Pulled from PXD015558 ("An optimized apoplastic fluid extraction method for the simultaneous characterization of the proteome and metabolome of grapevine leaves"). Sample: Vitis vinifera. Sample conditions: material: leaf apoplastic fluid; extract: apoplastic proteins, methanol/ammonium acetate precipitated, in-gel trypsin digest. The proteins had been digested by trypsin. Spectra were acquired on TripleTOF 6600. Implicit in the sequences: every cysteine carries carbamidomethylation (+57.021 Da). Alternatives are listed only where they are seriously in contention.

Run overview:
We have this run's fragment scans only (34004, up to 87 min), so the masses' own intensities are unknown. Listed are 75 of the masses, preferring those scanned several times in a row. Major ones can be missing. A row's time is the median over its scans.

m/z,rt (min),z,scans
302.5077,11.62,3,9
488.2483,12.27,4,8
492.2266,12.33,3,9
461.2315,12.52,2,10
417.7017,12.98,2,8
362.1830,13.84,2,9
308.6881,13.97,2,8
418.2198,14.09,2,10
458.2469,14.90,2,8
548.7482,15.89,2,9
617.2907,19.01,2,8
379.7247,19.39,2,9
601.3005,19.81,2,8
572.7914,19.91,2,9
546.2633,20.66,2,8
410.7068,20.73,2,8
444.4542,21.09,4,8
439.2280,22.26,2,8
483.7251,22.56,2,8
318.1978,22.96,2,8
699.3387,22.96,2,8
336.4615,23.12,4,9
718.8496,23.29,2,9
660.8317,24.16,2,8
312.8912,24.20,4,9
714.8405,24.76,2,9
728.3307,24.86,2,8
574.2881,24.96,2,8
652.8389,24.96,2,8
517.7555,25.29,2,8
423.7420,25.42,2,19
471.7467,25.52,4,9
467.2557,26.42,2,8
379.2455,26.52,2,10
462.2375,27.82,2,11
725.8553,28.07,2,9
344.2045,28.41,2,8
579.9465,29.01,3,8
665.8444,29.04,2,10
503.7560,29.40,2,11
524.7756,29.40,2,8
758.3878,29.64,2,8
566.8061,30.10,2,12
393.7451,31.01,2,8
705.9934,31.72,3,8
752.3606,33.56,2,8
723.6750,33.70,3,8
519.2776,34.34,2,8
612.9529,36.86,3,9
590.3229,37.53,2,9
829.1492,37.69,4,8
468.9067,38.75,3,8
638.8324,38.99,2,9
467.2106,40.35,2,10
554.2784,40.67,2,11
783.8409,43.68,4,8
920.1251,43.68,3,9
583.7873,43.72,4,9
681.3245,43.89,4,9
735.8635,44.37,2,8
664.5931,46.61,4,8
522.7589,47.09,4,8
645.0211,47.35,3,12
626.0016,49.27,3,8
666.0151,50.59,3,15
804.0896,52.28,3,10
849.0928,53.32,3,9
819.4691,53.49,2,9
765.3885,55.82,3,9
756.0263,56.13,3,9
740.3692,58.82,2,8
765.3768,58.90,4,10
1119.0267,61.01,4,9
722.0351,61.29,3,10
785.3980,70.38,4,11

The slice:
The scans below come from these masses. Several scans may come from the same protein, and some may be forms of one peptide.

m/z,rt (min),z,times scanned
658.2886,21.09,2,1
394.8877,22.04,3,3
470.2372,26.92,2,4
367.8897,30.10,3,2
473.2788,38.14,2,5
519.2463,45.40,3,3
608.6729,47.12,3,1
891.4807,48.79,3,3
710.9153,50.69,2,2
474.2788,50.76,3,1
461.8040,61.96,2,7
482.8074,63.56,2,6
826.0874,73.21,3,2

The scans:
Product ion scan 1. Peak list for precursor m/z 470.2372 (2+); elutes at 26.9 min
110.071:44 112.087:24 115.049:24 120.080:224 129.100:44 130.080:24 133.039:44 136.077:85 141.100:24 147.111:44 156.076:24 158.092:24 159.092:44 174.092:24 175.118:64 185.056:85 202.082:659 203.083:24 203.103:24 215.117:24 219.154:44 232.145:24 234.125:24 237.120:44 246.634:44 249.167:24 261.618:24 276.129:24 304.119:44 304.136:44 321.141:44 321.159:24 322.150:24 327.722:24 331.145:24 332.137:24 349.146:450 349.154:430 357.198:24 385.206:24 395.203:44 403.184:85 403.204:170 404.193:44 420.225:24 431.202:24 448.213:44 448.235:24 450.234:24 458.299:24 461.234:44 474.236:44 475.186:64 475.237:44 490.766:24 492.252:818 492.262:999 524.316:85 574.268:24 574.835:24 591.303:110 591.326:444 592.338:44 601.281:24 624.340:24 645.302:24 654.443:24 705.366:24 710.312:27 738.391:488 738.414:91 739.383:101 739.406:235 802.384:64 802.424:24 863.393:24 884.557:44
Call: SNFVPYGR (0.95)
Fragment assignments: 112.087 -> R-NH3 immonium, 120.080 -> F immonium, 136.077 -> Y immonium, 158.092 -> y_1-NH3, 174.092 -> a_2, 175.118 -> y_1, 185.056 -> b_2-NH3, 202.082 -> b_2, 203.083 -> b_2 iso1, 215.117 -> y_2-NH3, 232.145 -> y_2, 246.634 -> y_4²⁺, 321.159 -> a_3, 331.145 -> b_3-H2O, 332.137 -> b_3-NH3, 349.154 -> b_3, 395.203 -> y_3, 420.225 -> a_4, 431.202 -> b_4-NH3, 448.213 -> b_4, 461.234 -> parent-H2O²⁺, 475.237 -> y_4-NH3, 492.252 -> y_4, 591.326 -> y_5, 592.338 -> y_5 iso1, 738.391 -> y_6, 739.383 -> y_6 iso1, 739.406 -> y_6 iso1

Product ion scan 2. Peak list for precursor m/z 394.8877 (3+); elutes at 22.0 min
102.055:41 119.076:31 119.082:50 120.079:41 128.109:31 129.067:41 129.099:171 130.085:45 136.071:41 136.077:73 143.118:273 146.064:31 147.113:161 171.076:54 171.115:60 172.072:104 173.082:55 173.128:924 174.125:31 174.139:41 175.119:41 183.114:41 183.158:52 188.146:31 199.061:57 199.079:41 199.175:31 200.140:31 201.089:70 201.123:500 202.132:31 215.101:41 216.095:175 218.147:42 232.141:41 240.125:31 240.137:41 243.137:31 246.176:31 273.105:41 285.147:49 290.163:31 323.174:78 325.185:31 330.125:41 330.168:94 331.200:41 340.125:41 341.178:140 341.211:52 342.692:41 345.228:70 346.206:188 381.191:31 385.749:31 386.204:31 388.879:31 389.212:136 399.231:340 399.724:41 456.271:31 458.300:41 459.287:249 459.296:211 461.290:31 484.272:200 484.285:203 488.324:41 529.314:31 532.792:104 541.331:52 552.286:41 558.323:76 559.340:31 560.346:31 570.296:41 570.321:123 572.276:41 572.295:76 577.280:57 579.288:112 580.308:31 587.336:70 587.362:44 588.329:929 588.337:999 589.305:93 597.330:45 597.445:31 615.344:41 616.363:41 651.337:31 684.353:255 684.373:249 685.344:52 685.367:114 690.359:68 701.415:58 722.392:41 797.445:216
Call: TNGIISDHVVK (0.99)
Fragment assignments: 129.099 -> y_1-H2O, 130.085 -> y_1-NH3, 147.113 -> y_1, 173.128 -> y_3²⁺, 199.079 -> b_2-NH3, 216.095 -> b_2, 246.176 -> y_2, 290.163 -> y_5-H2O²⁺, 340.125 -> internal SDH, 342.692 -> y_6²⁺, 386.204 -> b_4, 388.879 -> parent-H2O³⁺, 389.212 -> parent-NH3³⁺, 399.231 -> y_7²⁺, 484.285 -> y_9²⁺, 532.792 -> y_10-NH3²⁺, 580.308 -> y_5-NH3, 597.330 -> y_5, 684.373 -> y_6, 685.367 -> y_6 iso1, 797.445 -> y_7

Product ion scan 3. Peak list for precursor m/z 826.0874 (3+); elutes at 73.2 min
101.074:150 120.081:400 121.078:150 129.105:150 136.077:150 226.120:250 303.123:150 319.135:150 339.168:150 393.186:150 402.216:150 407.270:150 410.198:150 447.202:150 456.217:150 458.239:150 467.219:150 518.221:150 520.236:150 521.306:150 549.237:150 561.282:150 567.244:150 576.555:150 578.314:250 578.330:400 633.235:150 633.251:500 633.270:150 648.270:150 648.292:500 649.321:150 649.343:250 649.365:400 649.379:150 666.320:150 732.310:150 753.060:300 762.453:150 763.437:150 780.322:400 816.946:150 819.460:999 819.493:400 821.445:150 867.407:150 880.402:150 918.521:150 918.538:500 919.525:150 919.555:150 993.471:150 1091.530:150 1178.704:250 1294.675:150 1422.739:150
Call: SSQYTVPQYEDFLVGIAGNFIK (0.99)
Fragment assignments: 120.081 -> F immonium, 129.105 -> y_1-H2O, 136.077 -> Y immonium, 226.120 -> internal PQ, 303.123 -> b_3, 319.135 -> internal GNF, 407.270 -> y_3, 518.221 -> internal PQYE, 521.306 -> y_4, 549.237 -> b_5-H2O, 561.282 -> y_5-NH3, 567.244 -> b_5, 578.330 -> y_5, 633.251 -> internal PQYED, 648.292 -> b_6-H2O, 649.365 -> y_6, 666.320 -> b_6, 762.453 -> y_7, 780.322 -> internal PQYEDF, 819.460 -> y_8, 918.538 -> y_9, 919.555 -> y_9 iso1, 1178.704 -> y_11, 1422.739 -> y_13

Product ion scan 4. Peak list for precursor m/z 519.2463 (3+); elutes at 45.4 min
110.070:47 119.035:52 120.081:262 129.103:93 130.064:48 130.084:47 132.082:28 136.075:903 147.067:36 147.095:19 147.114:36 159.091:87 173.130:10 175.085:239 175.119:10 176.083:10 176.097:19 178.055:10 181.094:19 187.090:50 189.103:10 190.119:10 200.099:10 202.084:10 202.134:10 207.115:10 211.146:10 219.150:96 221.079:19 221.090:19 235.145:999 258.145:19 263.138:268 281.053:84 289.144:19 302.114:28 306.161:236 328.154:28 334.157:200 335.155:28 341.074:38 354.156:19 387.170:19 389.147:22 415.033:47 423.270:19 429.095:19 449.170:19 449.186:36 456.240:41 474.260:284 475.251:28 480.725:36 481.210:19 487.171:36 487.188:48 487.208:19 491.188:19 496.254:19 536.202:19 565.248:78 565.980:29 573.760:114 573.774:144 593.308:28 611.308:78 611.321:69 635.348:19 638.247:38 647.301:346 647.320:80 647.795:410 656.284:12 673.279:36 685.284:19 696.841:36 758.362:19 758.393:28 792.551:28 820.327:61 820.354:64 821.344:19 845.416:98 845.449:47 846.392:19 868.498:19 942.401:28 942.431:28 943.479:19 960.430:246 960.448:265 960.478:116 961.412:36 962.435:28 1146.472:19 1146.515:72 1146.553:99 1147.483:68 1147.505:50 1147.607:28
Call: YVFWDSFHPTEK (0.99)
Fragment assignments: 110.070 -> H immonium, 120.081 -> F immonium, 129.103 -> y_1-H2O, 130.064 -> y_2-NH3²⁺, 130.084 -> y_1-NH3, 136.075 -> Y immonium, 147.114 -> y_1, 159.091 -> W immonium, 189.103 -> y_3²⁺, 235.145 -> a_2, 258.145 -> y_2-H2O, 263.138 -> b_2, 302.114 -> internal WD, 306.161 -> y_5²⁺, 328.154 -> internal PTE, 334.157 -> internal FW, 335.155 -> internal FW iso1, 389.147 -> internal WDS, 449.186 -> internal FWD, 456.240 -> y_4-H2O, 474.260 -> y_4, 480.725 -> y_8²⁺, 487.188 -> internal DSFH, 565.248 -> y_9-NH3²⁺, 573.760 -> y_9²⁺, 593.308 -> y_5-H2O, 611.321 -> y_5, 647.301 -> y_10²⁺, 647.795 -> y_10²⁺ iso1, 696.841 -> y_11²⁺, 758.393 -> y_6, 845.416 -> y_7, 942.431 -> y_8-H2O, 960.448 -> y_8, 1146.515 -> y_9, 1147.505 -> y_9 iso1

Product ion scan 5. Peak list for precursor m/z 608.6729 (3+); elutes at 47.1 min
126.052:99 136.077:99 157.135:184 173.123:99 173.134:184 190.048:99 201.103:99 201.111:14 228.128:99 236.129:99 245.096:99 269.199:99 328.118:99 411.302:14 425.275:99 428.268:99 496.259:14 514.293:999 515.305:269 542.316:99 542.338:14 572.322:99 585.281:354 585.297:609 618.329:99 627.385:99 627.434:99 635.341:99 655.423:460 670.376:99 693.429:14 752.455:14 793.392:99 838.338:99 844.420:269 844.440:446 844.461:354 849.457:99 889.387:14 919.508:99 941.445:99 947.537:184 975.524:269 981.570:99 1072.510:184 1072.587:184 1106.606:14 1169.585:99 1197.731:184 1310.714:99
Call: KVSLGGLPPMGCLPLER (0.90)
Fragment assignments: 425.275 -> b_9²⁺, 514.293 -> y_4, 515.305 -> y_4 iso1, 542.338 -> b_6, 585.297 -> y_10²⁺, 627.385 -> y_5, 655.423 -> b_7, 670.376 -> y_12²⁺, 752.455 -> b_8, 844.440 -> y_7, 1072.510 -> y_9, 1169.585 -> y_10, 1310.714 -> b_13

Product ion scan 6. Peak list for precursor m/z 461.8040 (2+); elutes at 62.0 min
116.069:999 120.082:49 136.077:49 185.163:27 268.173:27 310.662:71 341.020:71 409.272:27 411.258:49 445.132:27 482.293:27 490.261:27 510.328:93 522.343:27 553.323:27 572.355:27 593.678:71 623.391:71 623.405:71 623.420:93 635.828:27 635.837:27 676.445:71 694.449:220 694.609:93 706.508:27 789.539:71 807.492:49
Call: TPIVVLALP (0.99)
Fragment assignments: 116.069 -> y_1, 411.258 -> b_4, 510.328 -> b_5, 623.420 -> b_6, 676.445 -> b_7-H2O, 694.449 -> b_7, 789.539 -> b_8-H2O

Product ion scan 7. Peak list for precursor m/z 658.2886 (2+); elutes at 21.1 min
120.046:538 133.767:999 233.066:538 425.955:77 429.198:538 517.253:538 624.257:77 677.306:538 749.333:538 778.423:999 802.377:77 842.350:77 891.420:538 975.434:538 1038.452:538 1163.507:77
Call: YNM[Oxidation]LTCPDASK (0.90)
Fragment assignments: 517.253 -> y_5, 677.306 -> y_6, 891.420 -> y_8, 1038.452 -> y_9

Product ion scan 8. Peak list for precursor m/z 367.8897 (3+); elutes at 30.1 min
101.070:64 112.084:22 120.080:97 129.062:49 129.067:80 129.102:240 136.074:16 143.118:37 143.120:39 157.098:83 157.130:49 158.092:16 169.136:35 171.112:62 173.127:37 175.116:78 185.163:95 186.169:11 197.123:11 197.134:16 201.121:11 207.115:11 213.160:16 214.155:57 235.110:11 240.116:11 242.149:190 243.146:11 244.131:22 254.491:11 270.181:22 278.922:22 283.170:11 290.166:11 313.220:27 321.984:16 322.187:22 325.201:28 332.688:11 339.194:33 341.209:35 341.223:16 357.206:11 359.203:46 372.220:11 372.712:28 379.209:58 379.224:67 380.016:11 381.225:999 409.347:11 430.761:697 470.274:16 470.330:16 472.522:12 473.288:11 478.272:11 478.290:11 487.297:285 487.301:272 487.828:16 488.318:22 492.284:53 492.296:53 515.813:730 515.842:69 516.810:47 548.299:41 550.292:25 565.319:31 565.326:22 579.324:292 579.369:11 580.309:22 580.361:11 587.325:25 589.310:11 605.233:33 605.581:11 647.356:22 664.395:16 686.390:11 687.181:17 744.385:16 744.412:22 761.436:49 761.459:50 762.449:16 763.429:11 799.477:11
Call: AGIVPVSFRR (0.80); else AGIVPVAYRR (0.15)
Different peptides fit this precursor.
Fragment assignments, taking the likeliest candidate: 101.070 -> a_2, 112.084 -> R-NH3 immonium, 120.080 -> F immonium, 129.067 -> b_2, 143.118 -> internal GI-CO, 158.092 -> y_1-NH3, 171.112 -> internal GI, 175.116 -> y_1, 185.163 -> internal IV-CO, 186.169 -> internal IV-CO iso1, 207.115 -> internal SF-CO, 213.160 -> internal IV, 214.155 -> a_3, 235.110 -> internal SF, 242.149 -> b_3, 270.181 -> internal GIV, 283.170 -> y_4²⁺, 313.220 -> a_4, 325.201 -> y_8³⁺, 332.688 -> y_5²⁺, 341.223 -> b_4, 372.220 -> y_6-H2O²⁺, 372.712 -> y_6-NH3²⁺, 381.225 -> y_6²⁺, 430.761 -> y_7²⁺, 478.290 -> y_3, 487.301 -> y_8²⁺, 515.813 -> y_9²⁺, 548.299 -> y_4-NH3, 565.319 -> y_4, 587.325 -> internal PVSFR, 647.356 -> y_5-NH3, 664.395 -> y_5, 744.412 -> y_6-NH3, 761.436 -> y_6, 762.449 -> y_6 iso1

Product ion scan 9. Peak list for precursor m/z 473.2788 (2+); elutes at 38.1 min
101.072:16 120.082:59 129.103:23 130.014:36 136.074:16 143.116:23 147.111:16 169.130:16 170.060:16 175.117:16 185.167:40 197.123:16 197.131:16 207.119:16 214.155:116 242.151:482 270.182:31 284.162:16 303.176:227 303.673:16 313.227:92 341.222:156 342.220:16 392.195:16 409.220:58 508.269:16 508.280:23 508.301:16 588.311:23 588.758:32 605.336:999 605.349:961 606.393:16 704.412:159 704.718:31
Call: AGIVPVAYR (0.80); else something else (0.20)
Fragment assignments: 101.072 -> a_2, 136.074 -> Y immonium, 175.117 -> y_1, 197.131 -> internal VP, 214.155 -> a_3, 242.151 -> b_3, 270.182 -> internal GIV, 303.176 -> y_5²⁺, 303.673 -> y_5²⁺ iso1, 313.227 -> a_4, 341.222 -> b_4, 342.220 -> b_4 iso1, 392.195 -> y_3-NH3, 409.220 -> y_3, 508.280 -> y_4, 588.311 -> y_5-NH3, 605.336 -> y_5, 704.412 -> y_6

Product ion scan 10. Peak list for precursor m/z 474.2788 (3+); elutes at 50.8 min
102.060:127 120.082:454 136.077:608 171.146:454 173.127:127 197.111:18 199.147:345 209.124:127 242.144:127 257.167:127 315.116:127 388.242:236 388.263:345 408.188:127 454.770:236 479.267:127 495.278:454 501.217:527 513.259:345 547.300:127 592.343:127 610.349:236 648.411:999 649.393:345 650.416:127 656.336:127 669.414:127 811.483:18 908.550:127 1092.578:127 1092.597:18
Call: VVLSNPYFILQK (0.75); else something else (0.25)
Fragment assignments: 120.082 -> F immonium, 136.077 -> Y immonium, 171.146 -> a_2, 199.147 -> b_2, 257.167 -> y_2-H2O, 388.263 -> y_3, 454.770 -> y_7²⁺, 592.343 -> b_6-H2O, 610.349 -> b_6, 648.411 -> y_5, 811.483 -> y_6, 908.550 -> y_7, 1092.578 -> y_9-NH3

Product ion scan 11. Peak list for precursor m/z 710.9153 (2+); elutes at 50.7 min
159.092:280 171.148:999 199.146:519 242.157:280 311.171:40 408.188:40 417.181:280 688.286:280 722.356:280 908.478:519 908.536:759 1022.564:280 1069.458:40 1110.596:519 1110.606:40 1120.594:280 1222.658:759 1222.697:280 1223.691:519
Call: VVLSNPYFILQK (0.90)
Fragment assignments: 171.148 -> a_2, 199.146 -> b_2, 408.188 -> internal PYF, 908.536 -> y_7, 1022.564 -> y_8, 1222.697 -> y_10

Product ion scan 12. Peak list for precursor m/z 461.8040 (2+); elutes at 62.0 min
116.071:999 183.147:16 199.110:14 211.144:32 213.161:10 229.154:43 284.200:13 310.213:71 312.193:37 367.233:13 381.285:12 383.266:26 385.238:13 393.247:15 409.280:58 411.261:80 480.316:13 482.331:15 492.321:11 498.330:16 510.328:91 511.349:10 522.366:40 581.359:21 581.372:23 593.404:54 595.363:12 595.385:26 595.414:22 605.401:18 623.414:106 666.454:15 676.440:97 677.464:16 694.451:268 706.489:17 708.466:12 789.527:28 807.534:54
The same precursor as scan 6 and at about the same time. The peaks in common include that scan's b_4, b_5, b_6, b_7 and y_1.
Call: TPIVVLALP (0.99)
Fragment assignments: 116.071 -> y_1, 199.110 -> b_2, 211.144 -> y_2-H2O, 213.161 -> internal IV, 229.154 -> y_2, 284.200 -> a_3, 310.213 -> internal PIV, 312.193 -> b_3, 383.266 -> a_4, 393.247 -> b_4-H2O, 409.280 -> internal PIVV, 411.261 -> b_4, 482.331 -> a_5, 492.321 -> b_5-H2O, 510.328 -> b_5, 522.366 -> internal PIVVL, 593.404 -> internal PIVVLA, 595.414 -> a_6, 605.401 -> b_6-H2O, 623.414 -> b_6, 666.454 -> a_7, 676.440 -> b_7-H2O, 694.451 -> b_7, 789.527 -> b_8-H2O, 807.534 -> b_8

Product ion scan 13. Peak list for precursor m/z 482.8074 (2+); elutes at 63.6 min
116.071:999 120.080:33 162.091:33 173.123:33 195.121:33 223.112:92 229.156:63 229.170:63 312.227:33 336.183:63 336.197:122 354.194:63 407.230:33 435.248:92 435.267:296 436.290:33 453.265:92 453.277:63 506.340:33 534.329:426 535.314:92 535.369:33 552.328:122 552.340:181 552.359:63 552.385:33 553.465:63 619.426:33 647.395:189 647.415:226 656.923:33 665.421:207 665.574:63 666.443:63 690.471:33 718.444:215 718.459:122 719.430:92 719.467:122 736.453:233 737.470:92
Against scan 6, the neutral mass is about 42.01 Da heavier. The peaks in common include scan 6's y_1. Moved by the same mass: that scan's b_4 to 453.265, b_5 to 552.340, b_6 to 665.421, b_7 to 736.453.
Call: [Acetyl]-TPIVVLALP (0.50); else something else (0.50)
Fragment assignments: 116.071 -> y_1, 223.112 -> b_2-H2O, 229.156 -> y_2, 312.227 -> internal IVV, 336.197 -> b_3-H2O, 354.194 -> b_3, 435.267 -> b_4-H2O, 453.265 -> b_4, 534.329 -> b_5-H2O, 552.340 -> b_5, 647.415 -> b_6-H2O, 665.421 -> b_6, 718.444 -> b_7-H2O, 736.453 -> b_7

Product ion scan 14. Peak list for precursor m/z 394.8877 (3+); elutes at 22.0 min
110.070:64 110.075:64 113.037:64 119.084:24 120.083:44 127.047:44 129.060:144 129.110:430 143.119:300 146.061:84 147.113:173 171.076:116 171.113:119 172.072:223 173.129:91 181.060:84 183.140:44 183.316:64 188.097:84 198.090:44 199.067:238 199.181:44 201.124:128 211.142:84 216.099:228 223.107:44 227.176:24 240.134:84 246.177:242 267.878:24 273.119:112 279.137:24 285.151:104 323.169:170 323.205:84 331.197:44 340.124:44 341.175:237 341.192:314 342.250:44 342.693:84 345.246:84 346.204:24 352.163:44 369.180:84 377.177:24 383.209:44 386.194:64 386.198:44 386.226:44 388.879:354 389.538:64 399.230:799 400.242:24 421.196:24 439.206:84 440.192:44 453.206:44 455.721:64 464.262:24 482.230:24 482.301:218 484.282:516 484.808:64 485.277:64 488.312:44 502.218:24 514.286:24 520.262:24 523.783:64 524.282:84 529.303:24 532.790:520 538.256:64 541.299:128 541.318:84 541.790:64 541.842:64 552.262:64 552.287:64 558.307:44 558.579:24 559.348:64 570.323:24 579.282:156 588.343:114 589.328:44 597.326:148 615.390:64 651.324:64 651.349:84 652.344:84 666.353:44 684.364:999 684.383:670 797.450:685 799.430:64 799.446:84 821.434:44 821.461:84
The same precursor as scan 2 and at about the same time. Shared peaks include that scan's y_2, y_3²⁺, y_5, y_6, y_6²⁺, y_7, y_7²⁺ and y_9²⁺.
Call: TNGIISDHVVK (0.99)
Fragment assignments: 110.070 -> H immonium, 143.119 -> internal GI-CO, 147.113 -> y_1, 171.113 -> internal GI, 172.072 -> internal NG, 173.129 -> y_3²⁺, 188.097 -> a_2, 198.090 -> b_2-H2O, 199.067 -> b_2-NH3, 199.181 -> internal II-CO, 201.124 -> internal IS, 216.099 -> b_2, 227.176 -> internal II, 246.177 -> y_2, 273.119 -> b_3, 285.151 -> internal NGI, 340.124 -> internal SDH, 342.693 -> y_6²⁺, 345.246 -> y_3, 352.163 -> internal DHV, 369.180 -> b_4-NH3, 386.198 -> b_4, 388.879 -> parent-H2O³⁺, 399.230 -> y_7²⁺, 453.206 -> internal ISDH, 482.301 -> y_4, 484.282 -> y_9²⁺, 532.790 -> y_10-NH3²⁺, 541.299 -> y_10²⁺, 597.326 -> y_5, 666.353 -> y_6-H2O, 684.364 -> y_6, 797.450 -> y_7

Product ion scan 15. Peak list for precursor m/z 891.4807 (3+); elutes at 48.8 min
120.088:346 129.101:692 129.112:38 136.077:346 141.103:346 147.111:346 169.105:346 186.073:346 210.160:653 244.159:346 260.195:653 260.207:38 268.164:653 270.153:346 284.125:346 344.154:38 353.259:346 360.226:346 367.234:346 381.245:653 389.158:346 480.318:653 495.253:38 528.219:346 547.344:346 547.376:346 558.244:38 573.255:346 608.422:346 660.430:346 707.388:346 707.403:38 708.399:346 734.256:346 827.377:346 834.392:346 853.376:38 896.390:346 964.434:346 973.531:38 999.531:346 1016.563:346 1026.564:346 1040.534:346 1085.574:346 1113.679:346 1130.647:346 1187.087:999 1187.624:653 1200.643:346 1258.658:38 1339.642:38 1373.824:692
Call: KVPAVIVFGDSSVDAGNNNQISTVLK (0.90)
Fragment assignments: 129.101 -> y_1-H2O, 147.111 -> y_1, 210.160 -> b_2-H2O, 260.195 -> y_2, 268.164 -> internal VPA, 360.226 -> internal IVF, 367.234 -> internal VPAV, 381.245 -> internal PAVI, 389.158 -> internal DSSV, 480.318 -> internal PAVIV, 547.344 -> y_5, 608.422 -> b_6, 660.430 -> y_6, 999.531 -> y_9-NH3, 1016.563 -> y_9, 1026.564 -> b_10, 1187.624 -> y_11, 1200.643 -> b_12, 1258.658 -> y_12

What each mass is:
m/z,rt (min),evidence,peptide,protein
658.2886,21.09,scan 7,YNM[Oxidation]LTCPDASK,GDSL esterase/lipase (A0A438BQS0)
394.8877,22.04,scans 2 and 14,TNGIISDHVVK,GDSL esterase/lipase (A0A438BQS0)
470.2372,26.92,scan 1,SNFVPYGR,GDSL esterase/lipase (A0A438BQS0)
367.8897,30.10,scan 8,AGIVPVSFRR (uncertain),"Expansin (A0A438JX93), if the peptide is right"
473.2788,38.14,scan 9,AGIVPVAYR (uncertain),-
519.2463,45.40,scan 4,YVFWDSFHPTEK,GDSL esterase/lipase (A0A438BQS0)
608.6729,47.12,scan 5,KVSLGGLPPMGCLPLER,GDSL esterase/lipase (A0A438BQS0)
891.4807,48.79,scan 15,KVPAVIVFGDSSVDAGNNNQISTVLK,GDSL esterase/lipase (A0A438BQS0)
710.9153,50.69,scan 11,VVLSNPYFILQK,GDSL esterase/lipase (A0A438BQS0)
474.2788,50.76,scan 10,VVLSNPYFILQK (uncertain),"GDSL esterase/lipase (A0A438BQS0), if the peptide is right"
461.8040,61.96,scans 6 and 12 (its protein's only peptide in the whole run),TPIVVLALP,Cucumisin (A0A438JXE1) (rests on one peptide)
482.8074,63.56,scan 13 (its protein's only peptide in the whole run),[Acetyl]-TPIVVLALP (uncertain),"Cucumisin (A0A438JXE1), if the peptide is right (rests on one peptide)"
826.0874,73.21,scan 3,SSQYTVPQYEDFLVGIAGNFIK,GDSL esterase/lipase (A0A438BQS0)

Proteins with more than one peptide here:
- Scans 1, 2, 3, 4, 5, 7, 11, 14 and 15: 8 peptides of GDSL esterase/lipase (VvCHDh001200_0, A0A438BQS0). These scans cover residues 24-57, 179-200, 209-225, 266-277 and 329-362 of its 369 residues. Scan 10 may belong here too.